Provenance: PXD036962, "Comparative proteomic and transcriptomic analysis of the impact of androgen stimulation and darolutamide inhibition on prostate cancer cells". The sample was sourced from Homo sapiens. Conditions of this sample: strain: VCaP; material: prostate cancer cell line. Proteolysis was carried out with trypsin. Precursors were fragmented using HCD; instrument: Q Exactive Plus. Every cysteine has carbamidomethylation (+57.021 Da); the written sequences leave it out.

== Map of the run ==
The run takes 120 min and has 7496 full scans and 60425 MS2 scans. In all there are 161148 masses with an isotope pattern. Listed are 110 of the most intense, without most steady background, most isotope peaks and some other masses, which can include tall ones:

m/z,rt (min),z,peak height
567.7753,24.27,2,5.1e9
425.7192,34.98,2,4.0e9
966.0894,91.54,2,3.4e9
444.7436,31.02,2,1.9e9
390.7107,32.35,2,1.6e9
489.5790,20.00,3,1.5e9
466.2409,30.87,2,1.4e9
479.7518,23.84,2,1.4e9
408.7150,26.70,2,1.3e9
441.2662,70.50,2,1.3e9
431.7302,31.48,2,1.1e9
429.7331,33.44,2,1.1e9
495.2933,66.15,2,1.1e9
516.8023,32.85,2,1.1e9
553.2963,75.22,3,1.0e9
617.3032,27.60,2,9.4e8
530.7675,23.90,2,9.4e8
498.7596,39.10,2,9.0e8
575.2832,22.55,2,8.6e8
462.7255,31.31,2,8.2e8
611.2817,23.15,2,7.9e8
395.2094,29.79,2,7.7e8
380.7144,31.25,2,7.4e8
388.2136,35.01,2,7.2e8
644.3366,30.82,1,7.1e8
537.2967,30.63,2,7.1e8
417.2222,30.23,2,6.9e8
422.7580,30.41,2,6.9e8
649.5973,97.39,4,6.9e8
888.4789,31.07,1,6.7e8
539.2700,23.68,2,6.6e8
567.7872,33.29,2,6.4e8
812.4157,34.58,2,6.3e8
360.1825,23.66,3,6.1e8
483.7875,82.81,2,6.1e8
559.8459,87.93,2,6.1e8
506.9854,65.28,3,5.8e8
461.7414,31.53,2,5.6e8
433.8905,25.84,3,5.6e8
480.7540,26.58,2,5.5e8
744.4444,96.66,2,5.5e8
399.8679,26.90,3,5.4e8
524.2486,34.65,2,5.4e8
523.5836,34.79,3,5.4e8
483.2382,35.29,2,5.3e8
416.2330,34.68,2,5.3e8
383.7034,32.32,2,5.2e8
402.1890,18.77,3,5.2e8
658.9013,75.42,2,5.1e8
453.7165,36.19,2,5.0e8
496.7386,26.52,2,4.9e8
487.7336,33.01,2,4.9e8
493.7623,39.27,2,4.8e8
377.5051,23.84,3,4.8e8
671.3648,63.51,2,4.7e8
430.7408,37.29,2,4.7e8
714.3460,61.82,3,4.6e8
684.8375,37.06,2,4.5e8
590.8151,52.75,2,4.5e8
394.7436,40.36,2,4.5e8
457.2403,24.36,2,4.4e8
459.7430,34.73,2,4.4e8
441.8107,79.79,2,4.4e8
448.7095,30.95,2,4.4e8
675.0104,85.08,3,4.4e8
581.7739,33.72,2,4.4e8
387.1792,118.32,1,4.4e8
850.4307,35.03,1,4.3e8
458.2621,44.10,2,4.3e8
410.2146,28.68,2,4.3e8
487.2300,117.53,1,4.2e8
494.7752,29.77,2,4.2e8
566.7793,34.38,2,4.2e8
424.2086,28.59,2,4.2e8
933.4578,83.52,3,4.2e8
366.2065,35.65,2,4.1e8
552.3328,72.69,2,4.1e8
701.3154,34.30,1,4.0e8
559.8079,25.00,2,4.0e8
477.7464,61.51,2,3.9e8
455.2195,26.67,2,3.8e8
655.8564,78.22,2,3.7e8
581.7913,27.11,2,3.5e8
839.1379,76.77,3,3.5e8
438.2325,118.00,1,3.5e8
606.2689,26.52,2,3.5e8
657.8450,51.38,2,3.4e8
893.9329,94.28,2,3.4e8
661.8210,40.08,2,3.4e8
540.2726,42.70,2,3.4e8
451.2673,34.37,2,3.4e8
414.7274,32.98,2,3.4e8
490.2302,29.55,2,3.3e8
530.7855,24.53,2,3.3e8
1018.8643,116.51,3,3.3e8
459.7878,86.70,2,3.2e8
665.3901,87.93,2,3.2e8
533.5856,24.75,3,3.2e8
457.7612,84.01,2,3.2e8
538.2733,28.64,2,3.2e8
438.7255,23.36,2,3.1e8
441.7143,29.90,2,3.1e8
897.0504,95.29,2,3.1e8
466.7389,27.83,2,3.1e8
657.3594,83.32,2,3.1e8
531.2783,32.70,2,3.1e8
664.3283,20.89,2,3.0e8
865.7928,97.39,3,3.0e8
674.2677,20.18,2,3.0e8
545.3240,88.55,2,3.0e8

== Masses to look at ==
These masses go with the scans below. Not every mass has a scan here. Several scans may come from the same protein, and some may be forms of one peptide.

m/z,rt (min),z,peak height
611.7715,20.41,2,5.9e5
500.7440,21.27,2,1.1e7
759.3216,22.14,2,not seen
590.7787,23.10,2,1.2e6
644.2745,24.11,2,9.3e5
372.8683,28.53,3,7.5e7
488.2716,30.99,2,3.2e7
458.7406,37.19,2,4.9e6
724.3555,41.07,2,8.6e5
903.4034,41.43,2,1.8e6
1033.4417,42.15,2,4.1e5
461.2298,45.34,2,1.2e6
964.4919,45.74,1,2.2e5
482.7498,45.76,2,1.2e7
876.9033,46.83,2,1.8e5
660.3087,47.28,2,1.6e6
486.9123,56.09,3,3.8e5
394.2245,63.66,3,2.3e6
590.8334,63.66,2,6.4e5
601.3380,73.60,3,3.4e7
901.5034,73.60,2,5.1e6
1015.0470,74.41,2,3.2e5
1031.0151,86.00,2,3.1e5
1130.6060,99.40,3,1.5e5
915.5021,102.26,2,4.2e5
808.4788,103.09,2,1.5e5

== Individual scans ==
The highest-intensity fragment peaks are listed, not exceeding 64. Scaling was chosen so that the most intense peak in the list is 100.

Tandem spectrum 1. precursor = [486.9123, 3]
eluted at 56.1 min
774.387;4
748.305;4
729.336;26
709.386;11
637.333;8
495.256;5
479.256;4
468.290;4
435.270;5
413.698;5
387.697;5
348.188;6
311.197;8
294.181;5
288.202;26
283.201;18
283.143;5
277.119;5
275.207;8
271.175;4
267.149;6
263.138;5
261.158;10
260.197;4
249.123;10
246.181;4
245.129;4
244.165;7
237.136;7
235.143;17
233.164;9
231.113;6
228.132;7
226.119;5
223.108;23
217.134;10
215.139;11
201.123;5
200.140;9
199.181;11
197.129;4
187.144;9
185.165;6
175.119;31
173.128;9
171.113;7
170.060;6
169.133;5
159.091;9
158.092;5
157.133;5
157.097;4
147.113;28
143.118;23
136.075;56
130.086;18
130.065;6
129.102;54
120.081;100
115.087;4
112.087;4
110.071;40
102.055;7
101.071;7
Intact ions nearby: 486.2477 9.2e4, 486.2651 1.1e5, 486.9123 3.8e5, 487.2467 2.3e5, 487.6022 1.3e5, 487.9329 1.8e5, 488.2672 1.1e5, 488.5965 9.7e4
What each peak is:
* 101.07 = a1
* 110.07 = Imm-H
* 120.08 = Imm-F
* 129.10 = y1-H2O
* 130.09 = y1-NH3
* 136.08 = Imm-Y
* 147.11 = y1
* 294.18 = y2
* 387.70 = y7²⁺
* 479.26 = y4
* 637.33 = y6
* 774.39 = y7
Top candidate: QFYFVHSAGQFK
Probability: 90%
Protein: Ankyrin repeat domain-containing protein 27 (ANKRD27, Q96NW4)

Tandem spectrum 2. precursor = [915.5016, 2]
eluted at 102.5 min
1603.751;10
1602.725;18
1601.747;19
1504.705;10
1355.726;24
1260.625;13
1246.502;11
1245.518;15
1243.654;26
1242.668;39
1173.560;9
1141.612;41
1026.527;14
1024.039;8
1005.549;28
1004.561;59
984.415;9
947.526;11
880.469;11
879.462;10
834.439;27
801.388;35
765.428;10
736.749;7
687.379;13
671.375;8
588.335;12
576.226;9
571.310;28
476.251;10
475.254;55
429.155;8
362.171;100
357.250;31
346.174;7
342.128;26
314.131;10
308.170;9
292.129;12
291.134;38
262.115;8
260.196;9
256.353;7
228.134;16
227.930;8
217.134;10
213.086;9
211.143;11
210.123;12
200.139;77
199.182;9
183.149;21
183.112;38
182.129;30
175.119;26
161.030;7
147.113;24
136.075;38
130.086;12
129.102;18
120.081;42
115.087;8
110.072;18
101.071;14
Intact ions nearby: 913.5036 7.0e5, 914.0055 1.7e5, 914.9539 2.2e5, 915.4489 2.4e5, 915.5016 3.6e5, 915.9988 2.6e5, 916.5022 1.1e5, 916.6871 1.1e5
What each peak is:
* 110.07 = Imm-H
* 120.08 = Imm-F
* 136.08 = Imm-Y
* 175.12 = y1
* 291.13 = b2
* 292.13 = FSG internal
* 308.17 = HGI internal
* 362.17 = b3
* 475.25 = b4
* 571.31 = y11²⁺
* 588.34 = b5
* 671.38 = b6-H2O
* 687.38 = y7
* 834.44 = y8
* 947.53 = y9
* 1004.56 = y10
* 1141.61 = y11
* 1242.67 = y12
* 1355.73 = y13
Top candidate: (+27.99)-VYAILTHGIFSGPAISR
Probability: 85%
Protein: Ribose-phosphate pyrophosphokinase 2 (PRPS2, P11908) (or a close relative)

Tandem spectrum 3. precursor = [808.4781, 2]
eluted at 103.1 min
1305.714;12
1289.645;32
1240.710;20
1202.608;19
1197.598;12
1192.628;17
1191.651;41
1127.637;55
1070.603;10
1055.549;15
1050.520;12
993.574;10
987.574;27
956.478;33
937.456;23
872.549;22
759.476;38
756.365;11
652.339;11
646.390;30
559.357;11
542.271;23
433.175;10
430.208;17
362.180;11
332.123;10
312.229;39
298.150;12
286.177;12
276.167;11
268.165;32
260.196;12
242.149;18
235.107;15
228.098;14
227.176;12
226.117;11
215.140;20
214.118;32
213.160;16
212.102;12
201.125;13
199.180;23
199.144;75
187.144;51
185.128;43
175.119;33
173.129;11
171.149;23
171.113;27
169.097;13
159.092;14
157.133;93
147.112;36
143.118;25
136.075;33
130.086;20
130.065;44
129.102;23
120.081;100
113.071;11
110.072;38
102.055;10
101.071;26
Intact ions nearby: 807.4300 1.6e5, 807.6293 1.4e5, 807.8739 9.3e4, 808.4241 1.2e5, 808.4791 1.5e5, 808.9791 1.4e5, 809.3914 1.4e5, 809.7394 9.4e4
What each peak is:
* 171.15 = a2
* 175.12 = y1
* 199.14 = b2
* 276.17 = y2
* 312.23 = b3
* 433.18 = LGM(+15.99)D internal
* 559.36 = y5
* 646.39 = y6
* 759.48 = y7
* 872.55 = y8
* 987.57 = y9
* 1127.64 = y11-CH4SO
* 1191.65 = y11
Top candidate: VVLLGM(+15.99)DILSALVTR
Probability: 99%
Protein: CLIP-associating protein 1 (CLASP1, Q7Z460)

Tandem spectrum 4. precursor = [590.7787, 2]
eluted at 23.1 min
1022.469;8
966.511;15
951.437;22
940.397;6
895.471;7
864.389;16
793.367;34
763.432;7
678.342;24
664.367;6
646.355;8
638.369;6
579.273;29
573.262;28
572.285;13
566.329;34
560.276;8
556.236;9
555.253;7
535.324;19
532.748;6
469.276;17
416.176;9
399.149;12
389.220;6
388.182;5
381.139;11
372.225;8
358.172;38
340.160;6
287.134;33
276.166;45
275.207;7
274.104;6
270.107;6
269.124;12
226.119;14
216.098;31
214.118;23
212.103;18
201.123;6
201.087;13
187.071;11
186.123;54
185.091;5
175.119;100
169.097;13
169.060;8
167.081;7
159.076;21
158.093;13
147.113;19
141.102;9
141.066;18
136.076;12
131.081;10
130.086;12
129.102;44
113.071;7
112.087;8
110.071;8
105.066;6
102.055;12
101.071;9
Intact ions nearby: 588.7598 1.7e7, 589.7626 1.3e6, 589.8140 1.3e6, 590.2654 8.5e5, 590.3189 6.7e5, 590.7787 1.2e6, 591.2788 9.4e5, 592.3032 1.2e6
What each peak is:
* 112.09 = Imm-R-NH3
* 131.08 = a2
* 141.07 = b2-H2O
* 158.09 = y1-NH3
* 159.08 = b2
* 175.12 = y1
* 212.10 = b3-H2O
* 274.10 = SAD internal
* 276.17 = y2
* 388.18 = b5
* 579.27 = y5
* 678.34 = y6
* 793.37 = y7
* 951.44 = y9
* 1022.47 = y10
Top candidate: GTASADVSTDTR
Probability: 99%
Protein: DNA repair endonuclease XPF (ERCC4, Q92889)

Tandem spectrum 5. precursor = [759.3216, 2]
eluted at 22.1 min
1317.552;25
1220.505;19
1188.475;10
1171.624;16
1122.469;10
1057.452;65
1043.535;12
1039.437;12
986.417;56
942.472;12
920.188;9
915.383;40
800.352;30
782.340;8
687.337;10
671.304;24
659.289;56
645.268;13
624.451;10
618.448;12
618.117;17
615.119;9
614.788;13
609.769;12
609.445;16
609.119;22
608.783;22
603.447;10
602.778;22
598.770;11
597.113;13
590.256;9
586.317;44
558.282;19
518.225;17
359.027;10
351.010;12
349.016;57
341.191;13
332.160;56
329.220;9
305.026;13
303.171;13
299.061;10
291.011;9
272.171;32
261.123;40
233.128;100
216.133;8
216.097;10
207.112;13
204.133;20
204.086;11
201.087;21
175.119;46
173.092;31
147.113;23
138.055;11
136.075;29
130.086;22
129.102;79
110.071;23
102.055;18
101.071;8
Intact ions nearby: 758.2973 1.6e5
What each peak is:
* 102.06 = Imm-E
* 110.07 = Imm-H
* 129.10 = y1-H2O
* 130.09 = y1-NH3
* 136.08 = Imm-Y
* 147.11 = y1
* 173.09 = a2
* 201.09 = b2
* 332.16 = PYA internal
* 341.19 = y3
* 518.23 = PYAAD internal
* 659.29 = y13²⁺
* 671.30 = y7
* 782.34 = y8-H2O
* 800.35 = y8
* 915.38 = y9
* 986.42 = y10
* 1039.44 = y11-H2O
* 1057.45 = y11
Top candidate: AEPYAADEGSGEGHK
Probability: 90%
Protein: Ubiquitin carboxyl-terminal hydrolase 47 (USP47, Q96K76)

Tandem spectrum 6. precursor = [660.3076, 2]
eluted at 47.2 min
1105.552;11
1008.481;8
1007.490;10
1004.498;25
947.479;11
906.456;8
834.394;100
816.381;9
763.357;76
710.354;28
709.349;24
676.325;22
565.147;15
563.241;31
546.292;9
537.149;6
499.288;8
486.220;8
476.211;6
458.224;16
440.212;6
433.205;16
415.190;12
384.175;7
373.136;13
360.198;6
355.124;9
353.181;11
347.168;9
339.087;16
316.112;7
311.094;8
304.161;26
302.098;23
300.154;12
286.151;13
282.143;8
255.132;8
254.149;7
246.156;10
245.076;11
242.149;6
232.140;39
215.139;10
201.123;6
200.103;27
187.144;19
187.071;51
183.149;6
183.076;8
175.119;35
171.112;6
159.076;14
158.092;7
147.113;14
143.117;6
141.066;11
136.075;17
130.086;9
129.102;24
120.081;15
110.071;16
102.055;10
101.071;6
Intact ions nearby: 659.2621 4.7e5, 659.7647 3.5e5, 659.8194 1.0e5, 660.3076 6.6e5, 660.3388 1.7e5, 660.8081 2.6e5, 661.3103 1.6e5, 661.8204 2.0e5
What each peak is:
* 102.06 = Imm-E
* 143.12 = GL-CO internal
* 158.09 = y1-NH3
* 159.08 = a2
* 171.11 = GL internal
* 175.12 = y1
* 187.07 = b2
* 201.12 = SL internal
* 232.14 = y2
* 242.15 = GLA internal
* 245.08 = DE internal
* 282.14 = EGL-H2O internal
* 300.15 = EGL internal
* 302.10 = DEG internal
* 316.11 = b3
* 347.17 = y3
* 355.12 = b4-H2O
* 373.14 = b4
* 458.22 = a5
* 476.21 = y4
* 486.22 = b5
* 563.24 = y5
* 676.33 = y6
* 763.36 = y7
* 816.38 = y8-H2O
* 834.39 = y8
* 947.48 = y9
* 1004.50 = y10
Top candidate: ADEGLASLSEDGR
Probability: 99%
Protein: Gamma-secretase subunit APH-1A (APH1A, Q96BI3)

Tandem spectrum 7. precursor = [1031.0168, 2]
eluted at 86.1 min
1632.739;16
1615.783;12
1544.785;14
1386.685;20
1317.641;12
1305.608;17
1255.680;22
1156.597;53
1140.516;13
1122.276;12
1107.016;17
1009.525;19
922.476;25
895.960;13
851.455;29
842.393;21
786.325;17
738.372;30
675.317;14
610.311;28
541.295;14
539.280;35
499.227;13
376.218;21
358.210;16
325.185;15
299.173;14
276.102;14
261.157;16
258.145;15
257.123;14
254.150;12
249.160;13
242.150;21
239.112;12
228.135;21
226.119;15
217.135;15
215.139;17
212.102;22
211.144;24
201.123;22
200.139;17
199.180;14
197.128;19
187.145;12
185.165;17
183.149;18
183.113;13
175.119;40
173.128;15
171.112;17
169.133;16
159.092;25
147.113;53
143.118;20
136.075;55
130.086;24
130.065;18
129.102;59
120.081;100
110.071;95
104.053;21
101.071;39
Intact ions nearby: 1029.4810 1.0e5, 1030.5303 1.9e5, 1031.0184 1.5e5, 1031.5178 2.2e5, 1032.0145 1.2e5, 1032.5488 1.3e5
What each peak is:
* 104.05 = Imm-M
* 120.08 = Imm-F
* 129.10 = y1-H2O
* 130.09 = y1-NH3
* 136.08 = Imm-Y
* 143.12 = a2
* 147.11 = y1
* 171.11 = b2
* 200.14 = y2-H2O
* 201.12 = y2-NH3
* 242.15 = ALG internal
* 358.21 = y4-H2O
* 376.22 = y4
* 499.23 = b6-H2O
* 539.28 = y5
* 610.31 = y6
* 738.37 = y8
* 851.46 = y9
* 1009.53 = y11
* 1156.60 = y12
* 1255.68 = y13
* 1305.61 = b14-H2O
* 1544.79 = y16
Top candidate: AVMGASAAM(+15.99)VFSALGAAYGTAK
Probability: 65%
Alternatives: AVM(+15.99)GASAAMVFSALGAAYGTAK 30%
Protein: V-type proton ATPase 16 kDa proteolipid subunit c (ATP6V0C, P27449)

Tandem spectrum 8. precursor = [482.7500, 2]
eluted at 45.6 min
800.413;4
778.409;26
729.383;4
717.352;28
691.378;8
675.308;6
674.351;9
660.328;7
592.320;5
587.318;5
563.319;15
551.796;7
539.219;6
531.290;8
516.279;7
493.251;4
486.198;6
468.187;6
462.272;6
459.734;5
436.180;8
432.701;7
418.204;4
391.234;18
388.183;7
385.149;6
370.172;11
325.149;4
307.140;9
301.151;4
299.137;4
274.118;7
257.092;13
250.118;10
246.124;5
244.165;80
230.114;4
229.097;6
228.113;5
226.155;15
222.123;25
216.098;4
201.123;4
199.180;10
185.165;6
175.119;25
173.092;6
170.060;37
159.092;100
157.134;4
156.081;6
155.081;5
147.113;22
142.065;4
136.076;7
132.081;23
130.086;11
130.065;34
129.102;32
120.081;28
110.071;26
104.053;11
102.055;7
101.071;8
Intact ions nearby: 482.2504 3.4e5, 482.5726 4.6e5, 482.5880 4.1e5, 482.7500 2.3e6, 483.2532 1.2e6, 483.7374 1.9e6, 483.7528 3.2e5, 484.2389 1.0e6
What each peak is:
* 101.07 = Imm-Q
* 120.08 = Imm-F
* 129.10 = y1-H2O
* 130.09 = y1-NH3
* 147.11 = y1
* 155.08 = TA-H2O internal
* 159.09 = Imm-W
* 173.09 = TA internal
* 216.10 = SQ internal
* 226.16 = y2-H2O
* 230.11 = QT internal
* 244.17 = y2
* 246.12 = a2
* 274.12 = b2
* 301.15 = QTA internal
* 385.15 = b3-NH3
* 388.18 = SQTA internal
* 391.23 = y3
* 462.27 = y4
* 486.20 = b4-NH3
* 563.32 = y5
* 674.35 = y6-NH3
* 691.38 = y6
* 778.41 = y7
Top candidate: WSQTAFPK
Probability: 99%
Protein: Spondin-2 (SPON2, Q9BUD6)

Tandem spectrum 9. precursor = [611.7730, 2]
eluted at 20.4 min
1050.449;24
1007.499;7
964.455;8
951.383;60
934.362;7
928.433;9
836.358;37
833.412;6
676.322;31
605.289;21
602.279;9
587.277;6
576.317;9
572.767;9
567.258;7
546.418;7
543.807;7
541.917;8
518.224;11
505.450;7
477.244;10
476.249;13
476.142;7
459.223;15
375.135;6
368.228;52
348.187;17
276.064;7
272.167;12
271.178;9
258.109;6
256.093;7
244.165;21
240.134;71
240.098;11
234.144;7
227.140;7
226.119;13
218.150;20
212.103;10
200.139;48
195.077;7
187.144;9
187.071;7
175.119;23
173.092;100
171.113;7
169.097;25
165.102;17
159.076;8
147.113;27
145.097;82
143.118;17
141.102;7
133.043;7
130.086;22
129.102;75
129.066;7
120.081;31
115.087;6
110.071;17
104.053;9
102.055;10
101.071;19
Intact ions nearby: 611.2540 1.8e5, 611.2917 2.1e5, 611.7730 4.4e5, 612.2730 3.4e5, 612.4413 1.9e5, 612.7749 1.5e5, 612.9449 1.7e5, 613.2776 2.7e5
What each peak is:
* 101.07 = Imm-Q
* 102.06 = Imm-E
* 129.10 = y1-H2O
* 130.09 = y1-NH3
* 133.04 = Imm-C(cam)
* 143.12 = AV-CO internal
* 145.10 = a2
* 147.11 = y1
* 171.11 = AV internal
* 173.09 = b2
* 234.14 = y2
* 240.10 = EQ-H2O internal
* 244.17 = a3
* 258.11 = EQ internal
* 276.06 = DC internal
* 348.19 = y3
* 375.14 = VDC internal
* 459.22 = y4-NH3
* 476.14 = DCAE internal
* 476.25 = y4
* 587.28 = y5-H2O
* 605.29 = y5
* 676.32 = y6
* 836.36 = y7
* 934.36 = y8-NH3
* 951.38 = y8
* 1050.45 = y9
Top candidate: TAVDCAEQNSK
Probability: 99%
Protein: Ankyrin repeat domain-containing protein 27 (ANKRD27, Q96NW4)

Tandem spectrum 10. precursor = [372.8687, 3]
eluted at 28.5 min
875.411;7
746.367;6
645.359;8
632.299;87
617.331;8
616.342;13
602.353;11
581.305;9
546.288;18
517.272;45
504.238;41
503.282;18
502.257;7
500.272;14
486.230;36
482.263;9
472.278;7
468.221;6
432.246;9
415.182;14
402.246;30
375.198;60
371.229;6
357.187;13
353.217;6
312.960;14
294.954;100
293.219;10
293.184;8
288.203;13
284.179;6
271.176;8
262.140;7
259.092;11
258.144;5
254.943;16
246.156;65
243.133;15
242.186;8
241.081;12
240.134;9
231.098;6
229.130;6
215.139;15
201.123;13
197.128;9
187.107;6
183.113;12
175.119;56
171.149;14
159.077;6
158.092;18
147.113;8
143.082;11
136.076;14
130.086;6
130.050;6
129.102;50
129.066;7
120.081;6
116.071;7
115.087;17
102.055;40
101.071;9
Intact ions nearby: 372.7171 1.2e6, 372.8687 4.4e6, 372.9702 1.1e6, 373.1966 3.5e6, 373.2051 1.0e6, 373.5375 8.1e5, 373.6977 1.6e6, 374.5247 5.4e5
What each peak is:
* 102.06 = Imm-E
* 158.09 = y1-NH3
* 175.12 = y1
* 229.13 = y2-NH3
* 242.19 = b2
* 246.16 = y2
* 353.22 = b3-H2O
* 357.19 = y3-H2O
* 371.23 = b3
* 375.20 = y3
* 472.28 = a4
* 482.26 = b4-H2O
* 486.23 = y4-H2O
* 500.27 = b4
* 502.26 = y8²⁺
* 504.24 = y4
* 617.33 = y5
* 746.37 = y6
* 875.41 = y7
Top candidate: LKEELEEAR
Probability: 99%
Protein: Eukaryotic translation initiation factor 4 gamma 1 (EIF4G1, Q04637)

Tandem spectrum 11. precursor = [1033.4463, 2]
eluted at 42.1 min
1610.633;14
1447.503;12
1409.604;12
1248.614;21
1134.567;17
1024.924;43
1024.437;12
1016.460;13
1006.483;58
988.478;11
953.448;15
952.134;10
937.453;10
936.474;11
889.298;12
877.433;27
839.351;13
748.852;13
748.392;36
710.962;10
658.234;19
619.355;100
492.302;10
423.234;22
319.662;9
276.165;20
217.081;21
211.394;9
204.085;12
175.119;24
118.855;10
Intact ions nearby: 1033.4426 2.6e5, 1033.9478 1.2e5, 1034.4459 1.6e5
What each peak is:
* 175.12 = y1
* 217.08 = ES internal
* 276.17 = y2
* 423.23 = y3
* 619.36 = y5
* 658.23 = b6
* 748.39 = y6
* 877.43 = y7
* 988.48 = y8-H2O
* 1006.48 = y8
* 1024.44 = precursor-H2O²⁺
* 1024.92 = precursor-NH3²⁺
* 1134.57 = y9
* 1248.61 = y10
* 1447.50 = b12
Top candidate: (-17.03)-QESENSCNKEEEPVFTR
Probability: 99%
Protein: Protein PRRC2C (PRRC2C, Q9Y520)

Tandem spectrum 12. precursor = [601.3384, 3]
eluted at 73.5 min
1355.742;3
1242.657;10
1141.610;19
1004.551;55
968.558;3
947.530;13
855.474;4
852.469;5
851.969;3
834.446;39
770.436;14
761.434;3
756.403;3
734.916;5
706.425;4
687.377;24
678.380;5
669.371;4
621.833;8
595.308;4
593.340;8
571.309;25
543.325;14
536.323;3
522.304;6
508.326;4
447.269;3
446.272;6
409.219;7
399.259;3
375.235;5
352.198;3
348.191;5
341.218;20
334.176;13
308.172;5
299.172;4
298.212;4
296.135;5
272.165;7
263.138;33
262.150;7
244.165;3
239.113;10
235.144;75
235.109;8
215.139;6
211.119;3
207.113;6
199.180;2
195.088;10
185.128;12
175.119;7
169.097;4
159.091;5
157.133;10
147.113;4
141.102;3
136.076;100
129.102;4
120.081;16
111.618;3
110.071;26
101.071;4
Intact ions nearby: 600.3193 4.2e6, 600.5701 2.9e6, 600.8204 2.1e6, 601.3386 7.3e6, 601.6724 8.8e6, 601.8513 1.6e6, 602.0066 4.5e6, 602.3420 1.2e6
Compared with scan 2, this peptide measures about 28.00 Da lighter. Recurring here: scan 2's y7, y8, y9, y10, y11, y11²⁺, y12 and y13. Shifted by that mass: scan 2's b2 to 263.14, b3 to 334.18.
What each peak is:
* 110.07 = Imm-H
* 120.08 = Imm-F
* 136.08 = Imm-Y
* 141.10 = PA-CO internal
* 157.13 = AI-CO internal
* 169.10 = PA internal
* 175.12 = y1
* 185.13 = AI internal
* 195.09 = HG internal
* 207.11 = YA-CO internal
* 211.12 = TH-CO internal
* 215.14 = LT internal
* 235.11 = YA internal
* 235.14 = a2
* 239.11 = TH internal
* 262.15 = y2
* 263.14 = b2
* 272.17 = y5²⁺
* 296.14 = THG internal
* 298.21 = AIL internal
* 308.17 = HGI internal
* 334.18 = b3
* 348.19 = YAI internal
* 352.20 = LTH internal
* 375.24 = y3
* 399.26 = AILT internal
* 409.22 = LTHG internal
* 446.27 = y4
* 543.33 = y5
* 571.31 = y11²⁺
* 621.83 = y12²⁺
* 669.37 = y7-H2O
* 678.38 = y13²⁺
* 687.38 = y7
* 734.92 = y14²⁺
* 761.43 = y15-H2O²⁺
* 770.44 = y15²⁺
* 834.45 = y8
* 851.97 = y16²⁺
* 852.47 = y16²⁺ iso1
* 855.47 = b8
* 947.53 = y9
* 968.56 = b9
* 1004.55 = y10
* 1141.61 = y11
* 1242.66 = y12
* 1355.74 = y13
Top candidate: VYAILTHGIFSGPAISR
Probability: 99%
Protein: Ribose-phosphate pyrophosphokinase 2 (PRPS2, P11908) (or a close relative)

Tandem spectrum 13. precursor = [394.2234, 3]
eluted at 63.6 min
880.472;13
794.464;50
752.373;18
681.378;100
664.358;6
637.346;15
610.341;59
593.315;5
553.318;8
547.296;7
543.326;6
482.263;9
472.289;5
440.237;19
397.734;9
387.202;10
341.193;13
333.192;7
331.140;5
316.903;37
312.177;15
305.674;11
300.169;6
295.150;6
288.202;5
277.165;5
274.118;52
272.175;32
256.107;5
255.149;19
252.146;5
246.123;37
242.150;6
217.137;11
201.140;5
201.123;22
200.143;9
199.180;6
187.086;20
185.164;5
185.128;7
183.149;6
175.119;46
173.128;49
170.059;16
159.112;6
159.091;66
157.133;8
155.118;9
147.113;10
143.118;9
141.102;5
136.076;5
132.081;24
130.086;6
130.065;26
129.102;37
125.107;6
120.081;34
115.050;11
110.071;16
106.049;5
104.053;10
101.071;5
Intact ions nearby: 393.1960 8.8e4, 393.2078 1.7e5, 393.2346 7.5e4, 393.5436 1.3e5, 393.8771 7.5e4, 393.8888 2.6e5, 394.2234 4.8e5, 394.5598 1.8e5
What each peak is:
* 101.07 = Imm-Q
* 110.07 = Imm-H
* 157.13 = LA-CO internal
* 159.09 = Imm-W
* 173.13 = a2
* 175.12 = y1
* 185.13 = LA internal
* 201.12 = b2
* 242.15 = LQ internal
* 246.12 = SW-CO internal
* 256.11 = SW-H2O internal
* 272.18 = WL-CO internal
* 274.12 = SW internal
* 277.17 = y4²⁺
* 295.15 = y2-NH3
* 300.17 = WL internal
* 305.67 = y5²⁺
* 312.18 = y2
* 341.19 = y6²⁺
* 387.20 = b3
* 397.73 = y7²⁺
* 440.24 = y3
* 482.26 = y8-NH3²⁺
* 553.32 = y4
* 593.32 = y5-NH3
* 610.34 = y5
* 664.36 = y6-NH3
* 681.38 = y6
* 794.46 = y7
Top candidate: LSWLAGLQHR
Probability: 99%
Protein: GH3 domain-containing protein (GHDC, Q8N2G8)

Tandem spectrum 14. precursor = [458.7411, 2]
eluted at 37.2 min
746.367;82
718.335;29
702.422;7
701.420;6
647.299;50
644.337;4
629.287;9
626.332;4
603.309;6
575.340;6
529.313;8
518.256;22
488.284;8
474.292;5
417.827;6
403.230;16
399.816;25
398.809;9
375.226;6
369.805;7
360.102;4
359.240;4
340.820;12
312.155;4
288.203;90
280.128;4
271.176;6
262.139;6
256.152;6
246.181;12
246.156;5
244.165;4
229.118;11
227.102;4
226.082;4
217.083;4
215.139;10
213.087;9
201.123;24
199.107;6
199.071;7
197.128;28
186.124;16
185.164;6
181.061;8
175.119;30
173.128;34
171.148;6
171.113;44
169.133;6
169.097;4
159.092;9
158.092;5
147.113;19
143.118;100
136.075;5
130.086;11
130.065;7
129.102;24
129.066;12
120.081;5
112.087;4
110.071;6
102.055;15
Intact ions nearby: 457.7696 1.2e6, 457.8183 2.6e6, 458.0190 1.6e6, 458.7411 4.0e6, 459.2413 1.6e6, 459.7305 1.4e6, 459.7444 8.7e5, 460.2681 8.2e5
What each peak is:
* 102.06 = Imm-E
* 112.09 = Imm-R-NH3
* 143.12 = a2
* 158.09 = y1-NH3
* 171.11 = b2
* 175.12 = y1
* 229.12 = VE internal
* 271.18 = y2-NH3
* 288.20 = y2
* 360.10 = EDD internal
* 403.23 = y3
* 518.26 = y4
* 647.30 = y5
* 746.37 = y6
Top candidate: AVVEDDLR
Probability: 99%
Protein: Arf-GAP with GTPase, ANK repeat and PH domain-containing protein 3 (AGAP3, Q96P47)
Likely also present: SIDDEALR/2 at m/z 459.73, with b2 201.12, y3 359.24, y4 488.28, y5 603.31, y6 718.34

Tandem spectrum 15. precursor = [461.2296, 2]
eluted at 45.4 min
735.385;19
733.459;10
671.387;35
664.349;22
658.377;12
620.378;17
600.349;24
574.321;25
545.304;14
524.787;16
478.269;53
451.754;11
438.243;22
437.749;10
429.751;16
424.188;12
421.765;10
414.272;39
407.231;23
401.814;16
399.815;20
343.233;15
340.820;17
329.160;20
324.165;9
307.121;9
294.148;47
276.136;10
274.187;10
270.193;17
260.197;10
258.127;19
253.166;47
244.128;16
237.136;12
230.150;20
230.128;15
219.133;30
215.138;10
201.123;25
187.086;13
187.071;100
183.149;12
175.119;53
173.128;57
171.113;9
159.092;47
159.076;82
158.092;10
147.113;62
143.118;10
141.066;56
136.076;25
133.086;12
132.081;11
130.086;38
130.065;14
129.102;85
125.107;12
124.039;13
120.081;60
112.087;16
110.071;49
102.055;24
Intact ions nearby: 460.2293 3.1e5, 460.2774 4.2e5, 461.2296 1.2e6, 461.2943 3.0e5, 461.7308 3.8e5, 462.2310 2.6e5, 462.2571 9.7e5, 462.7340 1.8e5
What each peak is:
* 102.06 = Imm-E
* 129.10 = y1-H2O
* 130.09 = y1-NH3
* 147.11 = y1
* 159.08 = a2
* 159.09 = Imm-W
* 187.07 = b2
* 230.15 = y2-CH4SO
* 276.14 = y2-H2O
* 294.15 = y2
* 324.17 = y5-NH3²⁺
* 329.16 = AWA internal
* 343.23 = y3-CH4SO
* 407.23 = y3
* 414.27 = y4-CH4SO
* 478.27 = y4
* 600.35 = y5-CH4SO
* 664.35 = y5
* 671.39 = y6-CH4SO
* 735.39 = y6
Top candidate: GEAWALM(+15.99)K
Probability: 99%
Protein: Spondin-2 (SPON2, Q9BUD6)

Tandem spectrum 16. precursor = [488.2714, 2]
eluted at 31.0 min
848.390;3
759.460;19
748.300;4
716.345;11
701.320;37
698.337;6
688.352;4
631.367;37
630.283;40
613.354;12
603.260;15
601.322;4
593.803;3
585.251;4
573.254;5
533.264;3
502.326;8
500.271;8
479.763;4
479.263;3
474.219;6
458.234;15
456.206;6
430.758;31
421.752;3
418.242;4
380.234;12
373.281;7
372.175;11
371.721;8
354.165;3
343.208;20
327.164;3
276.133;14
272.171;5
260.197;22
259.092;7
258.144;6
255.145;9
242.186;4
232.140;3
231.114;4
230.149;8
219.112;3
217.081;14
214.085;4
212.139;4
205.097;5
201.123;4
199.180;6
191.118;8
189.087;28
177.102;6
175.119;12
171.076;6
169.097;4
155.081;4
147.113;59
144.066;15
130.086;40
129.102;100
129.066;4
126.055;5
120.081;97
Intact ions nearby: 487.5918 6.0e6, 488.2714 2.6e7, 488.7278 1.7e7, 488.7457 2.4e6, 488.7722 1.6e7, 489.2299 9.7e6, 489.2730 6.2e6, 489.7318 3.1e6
What each peak is:
* 129.10 = y1-H2O
* 130.09 = y1-NH3
* 147.11 = y1
* 189.09 = a2
* 212.14 = TK-H2O internal
* 217.08 = b2
* 230.15 = TK internal
* 242.19 = y2-H2O
* 258.14 = KE internal
* 259.09 = EE internal
* 260.20 = y2
* 327.16 = b3-H2O
* 354.17 = EEI-H2O internal
* 371.72 = y6-NH3²⁺
* 372.18 = EEI internal
* 373.28 = y3
* 380.23 = y6²⁺
* 421.75 = y7-H2O²⁺
* 430.76 = y7²⁺
* 456.21 = b4-H2O
* 474.22 = b4
* 479.26 = precursor-H2O²⁺
* 479.76 = precursor-H2O²⁺ iso1
* 500.27 = KEEI internal
* 502.33 = y4
* 585.25 = b5-H2O
* 603.26 = b5
* 613.35 = y5-H2O
* 631.37 = y5
* 688.35 = a6
* 698.34 = b6-H2O
* 716.35 = b6
* 759.46 = y6
Top candidate: DTKEEILK
Probability: 99%
Protein: Centrin-2 (CETN2, P41208) (or a close relative)

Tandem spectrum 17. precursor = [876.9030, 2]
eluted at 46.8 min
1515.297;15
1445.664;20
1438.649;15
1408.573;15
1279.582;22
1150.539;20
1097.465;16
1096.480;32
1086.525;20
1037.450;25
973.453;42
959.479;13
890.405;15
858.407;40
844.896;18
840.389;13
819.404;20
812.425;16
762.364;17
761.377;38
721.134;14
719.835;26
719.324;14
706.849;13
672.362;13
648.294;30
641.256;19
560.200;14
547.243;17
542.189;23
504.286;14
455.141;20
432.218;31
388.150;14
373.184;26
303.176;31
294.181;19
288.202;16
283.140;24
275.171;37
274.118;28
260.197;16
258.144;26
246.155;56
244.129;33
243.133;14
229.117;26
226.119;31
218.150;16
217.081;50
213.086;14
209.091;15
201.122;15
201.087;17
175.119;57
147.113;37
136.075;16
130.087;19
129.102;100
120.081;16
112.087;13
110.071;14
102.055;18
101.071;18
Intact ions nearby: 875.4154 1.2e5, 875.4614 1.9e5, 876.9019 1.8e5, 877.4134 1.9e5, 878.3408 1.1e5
What each peak is:
* 101.07 = Imm-Q
* 102.06 = Imm-E
* 112.09 = Imm-R-NH3
* 175.12 = y1
* 226.12 = b2-H2O
* 244.13 = b2
* 303.18 = y2
* 432.22 = y3
* 547.24 = y4
* 648.29 = y5
* 761.38 = y6
* 844.90 = precursor-CH4SO²⁺
* 973.45 = y8-CH4SO
* 1037.45 = y8
* 1150.54 = y9
* 1279.58 = y10
* 1445.66 = y12-CH4SO
Top candidate: DKTEELM(+15.99)ELTDEQR
Probability: 85%
Alternatives: KDTEELM(+15.99)ELTDEQR 10%
Protein: Ubiquitin carboxyl-terminal hydrolase 47 (USP47, Q96K76)

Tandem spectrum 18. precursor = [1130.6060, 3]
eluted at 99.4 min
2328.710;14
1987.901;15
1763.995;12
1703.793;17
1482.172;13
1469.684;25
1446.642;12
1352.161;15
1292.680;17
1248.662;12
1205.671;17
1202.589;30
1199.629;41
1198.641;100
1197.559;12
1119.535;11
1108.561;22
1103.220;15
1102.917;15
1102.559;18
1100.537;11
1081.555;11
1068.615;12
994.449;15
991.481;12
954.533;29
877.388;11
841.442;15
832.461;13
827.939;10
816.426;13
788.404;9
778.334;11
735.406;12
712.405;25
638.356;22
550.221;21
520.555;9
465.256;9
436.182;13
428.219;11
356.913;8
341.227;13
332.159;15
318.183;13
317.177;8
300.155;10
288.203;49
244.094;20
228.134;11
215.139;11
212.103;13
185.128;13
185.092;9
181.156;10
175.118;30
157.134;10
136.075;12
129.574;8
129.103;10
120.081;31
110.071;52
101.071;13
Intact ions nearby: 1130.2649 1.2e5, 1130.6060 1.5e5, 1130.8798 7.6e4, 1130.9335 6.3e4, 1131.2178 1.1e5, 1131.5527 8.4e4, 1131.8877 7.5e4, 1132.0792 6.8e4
What each peak is:
* 101.07 = Imm-Q
* 120.08 = Imm-F
* 157.13 = a2
* 175.12 = y1
* 185.13 = b2
* 288.20 = y2
* 341.23 = b3
* 465.26 = b9²⁺
* 638.36 = b6
* 735.41 = b7
* 827.94 = b16-H2O²⁺
* 832.46 = b8
* 1198.64 = y11
* 1292.68 = b24-NH3²⁺
Top candidate: ALRPEAPPPPPPAFSFQEFLPSLNSSPLDIR selected as M+2
Probability: 70%
Alternatives: ALRPEAPPPPPPAFSFQEFLPSLN(+0.98)SSPLDIR selected as M+1 20%
Protein: GEM-interacting protein (GMIP, Q9P107)

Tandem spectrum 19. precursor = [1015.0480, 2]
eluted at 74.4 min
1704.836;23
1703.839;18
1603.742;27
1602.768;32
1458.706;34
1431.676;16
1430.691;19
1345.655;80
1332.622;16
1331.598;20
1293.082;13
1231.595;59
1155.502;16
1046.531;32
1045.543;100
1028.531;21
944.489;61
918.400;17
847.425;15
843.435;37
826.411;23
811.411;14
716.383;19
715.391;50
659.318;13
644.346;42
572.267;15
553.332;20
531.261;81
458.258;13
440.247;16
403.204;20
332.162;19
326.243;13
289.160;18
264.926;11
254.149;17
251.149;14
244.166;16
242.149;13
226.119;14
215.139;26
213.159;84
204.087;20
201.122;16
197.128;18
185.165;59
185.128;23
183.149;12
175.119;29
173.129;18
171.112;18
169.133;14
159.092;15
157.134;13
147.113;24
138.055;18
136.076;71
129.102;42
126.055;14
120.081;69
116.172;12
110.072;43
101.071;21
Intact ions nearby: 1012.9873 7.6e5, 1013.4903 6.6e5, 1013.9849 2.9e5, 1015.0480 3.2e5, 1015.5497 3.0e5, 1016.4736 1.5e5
What each peak is:
* 101.07 = Imm-Q
* 157.13 = AI-CO internal
* 159.09 = Imm-W
* 173.13 = SL-CO internal
* 175.12 = y1
* 185.13 = AI internal
* 185.17 = a2
* 197.13 = IT-H2O internal
* 201.12 = SL internal
* 213.16 = b2
* 215.14 = IT internal
* 242.15 = IQ internal
* 289.16 = y2
* 326.24 = b3
* 403.20 = y3
* 531.26 = y4
* 553.33 = b6-H2O
* 644.35 = y5
* 826.41 = y7-NH3
* 843.44 = y7
* 944.49 = y8
* 1045.54 = y9
* 1345.66 = y11
* 1703.84 = y15
* 1704.84 = y15 iso1
Top candidate: VLITGSLNWTTQAIQNNR
Probability: 99%
Protein: Mitochondrial cardiolipin hydrolase (PLD6, Q8N2A8)

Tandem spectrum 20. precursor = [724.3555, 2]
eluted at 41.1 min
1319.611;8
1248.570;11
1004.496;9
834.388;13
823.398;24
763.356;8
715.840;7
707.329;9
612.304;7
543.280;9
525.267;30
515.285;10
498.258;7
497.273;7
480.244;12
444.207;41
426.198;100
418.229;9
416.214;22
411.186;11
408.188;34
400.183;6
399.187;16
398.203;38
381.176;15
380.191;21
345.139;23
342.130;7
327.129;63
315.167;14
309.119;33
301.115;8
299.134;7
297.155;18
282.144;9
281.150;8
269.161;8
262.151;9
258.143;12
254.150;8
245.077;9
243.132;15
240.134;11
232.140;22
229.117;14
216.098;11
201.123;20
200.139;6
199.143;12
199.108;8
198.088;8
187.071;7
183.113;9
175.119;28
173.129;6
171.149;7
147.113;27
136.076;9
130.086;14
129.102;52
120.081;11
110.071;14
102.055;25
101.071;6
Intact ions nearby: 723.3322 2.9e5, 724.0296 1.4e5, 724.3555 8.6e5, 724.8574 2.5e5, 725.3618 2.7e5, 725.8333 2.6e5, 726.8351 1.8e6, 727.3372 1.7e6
Compared with scan 6, the neutral mass is about 128.10 Da heavier. The peaks in common include scan 6's y1, y2, y7, y8 and y10. Moved by the same mass: that scan's b2 to 315.17 (b3 here), b3 to 444.21 (b4 here).
What each peak is:
* 102.06 = Imm-E
* 175.12 = y1
* 183.11 = b2-NH3
* 200.14 = b2
* 232.14 = y2
* 297.16 = b3-H2O
* 315.17 = b3
* 416.21 = a4
* 426.20 = b4-H2O
* 444.21 = b4
* 715.84 = precursor-NH3²⁺
* 763.36 = y7
* 834.39 = y8
* 1004.50 = y10
* 1248.57 = y12
* 1319.61 = y13
Top candidate: KADEGLASLSEDGR
Probability: 99%
Protein: Gamma-secretase subunit APH-1A (APH1A, Q96BI3)

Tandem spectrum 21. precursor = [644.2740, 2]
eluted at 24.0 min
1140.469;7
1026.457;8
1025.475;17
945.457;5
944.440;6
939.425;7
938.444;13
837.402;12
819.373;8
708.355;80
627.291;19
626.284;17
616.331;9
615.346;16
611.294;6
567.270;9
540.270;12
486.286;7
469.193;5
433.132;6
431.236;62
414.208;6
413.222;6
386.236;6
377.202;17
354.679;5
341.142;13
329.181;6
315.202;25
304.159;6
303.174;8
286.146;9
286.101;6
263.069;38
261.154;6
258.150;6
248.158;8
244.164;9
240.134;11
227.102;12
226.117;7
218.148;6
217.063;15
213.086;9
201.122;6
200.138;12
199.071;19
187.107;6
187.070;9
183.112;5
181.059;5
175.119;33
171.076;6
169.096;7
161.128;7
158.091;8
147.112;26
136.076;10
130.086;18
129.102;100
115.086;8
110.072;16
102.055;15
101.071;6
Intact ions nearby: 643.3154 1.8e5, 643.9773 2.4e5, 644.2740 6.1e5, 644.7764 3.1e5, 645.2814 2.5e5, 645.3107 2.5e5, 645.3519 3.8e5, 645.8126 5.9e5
What each peak is:
* 102.06 = Imm-E
* 129.10 = y1-H2O
* 130.09 = y1-NH3
* 136.08 = Imm-Y
* 147.11 = y1
* 199.07 = b2-CH4SO
* 263.07 = b2
* 286.10 = b3-CH4SO
* 354.68 = y6²⁺
* 377.20 = y3
* 540.27 = y4
* 708.36 = y6
* 837.40 = y7
* 938.44 = y8
* 1025.48 = y9
Top candidate: M(+15.99)DSTEPAYSE(+14.02)K
Probability: 85%
Protein: Elongation factor 1-alpha 2 (EEF1A2, Q05639)

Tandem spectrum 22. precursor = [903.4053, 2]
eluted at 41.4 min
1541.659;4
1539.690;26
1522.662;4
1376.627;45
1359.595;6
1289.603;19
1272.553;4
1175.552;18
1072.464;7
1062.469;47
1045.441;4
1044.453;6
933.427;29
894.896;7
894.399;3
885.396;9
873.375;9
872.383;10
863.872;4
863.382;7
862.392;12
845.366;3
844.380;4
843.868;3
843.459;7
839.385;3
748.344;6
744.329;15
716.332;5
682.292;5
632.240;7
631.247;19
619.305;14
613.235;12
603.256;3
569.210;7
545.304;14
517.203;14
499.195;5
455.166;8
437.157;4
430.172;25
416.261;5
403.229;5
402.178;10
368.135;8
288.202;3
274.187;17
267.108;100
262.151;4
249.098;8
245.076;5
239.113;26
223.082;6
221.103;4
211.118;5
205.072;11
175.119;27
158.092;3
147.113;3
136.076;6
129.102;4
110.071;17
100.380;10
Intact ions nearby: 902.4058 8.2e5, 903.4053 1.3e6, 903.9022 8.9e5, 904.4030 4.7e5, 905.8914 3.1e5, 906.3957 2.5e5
What each peak is:
* 110.07 = Imm-H
* 136.08 = Imm-Y
* 158.09 = y1-NH3
* 175.12 = y1
* 239.11 = a2
* 249.10 = b2-H2O
* 267.11 = b2
* 274.19 = y2
* 402.18 = a3
* 403.23 = y3
* 430.17 = b3
* 499.20 = b4-H2O
* 517.20 = b4
* 613.24 = b5-H2O
* 619.31 = y5
* 631.25 = b5
* 716.33 = a6
* 744.33 = b6
* 748.34 = y6
* 844.38 = y7-H2O
* 845.37 = y7-NH3
* 862.39 = y7
* 873.38 = b7
* 894.40 = precursor-H2O²⁺
* 894.90 = precursor-H2O²⁺ iso1
* 933.43 = y8
* 1044.45 = y9-H2O
* 1045.44 = y9-NH3
* 1062.47 = y9
* 1175.55 = y10
* 1289.60 = y11
* 1359.60 = y12-NH3
* 1376.63 = y12
* 1522.66 = y13-NH3
* 1539.69 = y13
Top candidate: (+27.99)-THYSNIEANESEEVR
Probability: 90%
Protein: Calpain small subunit 1 (CAPNS1, P04632)

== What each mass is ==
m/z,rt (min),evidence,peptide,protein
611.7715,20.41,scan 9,TAVDCAEQNSK,ANKRD27
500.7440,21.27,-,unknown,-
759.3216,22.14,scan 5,AEPYAADEGSGEGHK,USP47
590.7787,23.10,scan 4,GTASADVSTDTR,ERCC4
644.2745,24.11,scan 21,M(+15.99)DSTEPAYSE(+14.02)K,EEF1A2
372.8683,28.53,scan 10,LKEELEEAR,EIF4G1
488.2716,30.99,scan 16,DTKEEILK,CETN2 (or a close relative)
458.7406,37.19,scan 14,AVVEDDLR,AGAP3
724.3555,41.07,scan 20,KADEGLASLSEDGR,APH1A
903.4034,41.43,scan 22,(+27.99)-THYSNIEANESEEVR,CAPNS1
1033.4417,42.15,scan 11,(-17.03)-QESENSCNKEEEPVFTR,PRRC2C
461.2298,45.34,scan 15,GEAWALM(+15.99)K,SPON2
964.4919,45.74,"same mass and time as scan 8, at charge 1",WSQTAFPK,SPON2
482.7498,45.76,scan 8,WSQTAFPK,SPON2
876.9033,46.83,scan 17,DKTEELM(+15.99)ELTDEQR,USP47
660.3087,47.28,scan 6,ADEGLASLSEDGR,APH1A
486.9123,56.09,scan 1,QFYFVHSAGQFK,ANKRD27
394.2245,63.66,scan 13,LSWLAGLQHR,GHDC
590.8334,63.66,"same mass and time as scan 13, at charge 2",LSWLAGLQHR,GHDC
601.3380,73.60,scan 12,VYAILTHGIFSGPAISR,PRPS2 (or a close relative)
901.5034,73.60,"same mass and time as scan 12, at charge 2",VYAILTHGIFSGPAISR,PRPS2 (or a close relative)
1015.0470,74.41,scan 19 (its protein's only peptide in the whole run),VLITGSLNWTTQAIQNNR,PLD6 (rests on one peptide)
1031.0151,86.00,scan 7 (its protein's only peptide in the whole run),AVMGASAAM(+15.99)VFSALGAAYGTAK (site uncertain),ATP6V0C (rests on one peptide)
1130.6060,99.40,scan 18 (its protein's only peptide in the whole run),ALRPEAPPPPPPAFSFQEFLPSLNSSPLDIR selected as M+2 (uncertain),GMIP (rests on one peptide)
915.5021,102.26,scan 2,(+27.99)-VYAILTHGIFSGPAISR,PRPS2 (or a close relative)
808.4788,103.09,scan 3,VVLLGM(+15.99)DILSALVTR,CLASP1

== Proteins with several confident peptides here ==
- Scans 1 and 9: 2 peptides of Ankyrin repeat domain-containing protein 27 (ANKRD27, Q96NW4). These scans cover residues 878-888 and 938-949 of its 1050 residues.
- Scans 5 and 17: 2 peptides of Ubiquitin carboxyl-terminal hydrolase 47 (USP47, Q96K76). These scans cover residues 1036-1050 and 1319-1332 of its 1375 residues.
- Scans 6 and 20: 2 peptides of Gamma-secretase subunit APH-1A (APH1A, Q96BI3). These scans cover residues 96-109 of its 265 residues.
- Scans 8 and 15: 2 peptides of Spondin-2 (SPON2, Q9BUD6). These scans cover residues 51-58 and 101-108 of its 331 residues.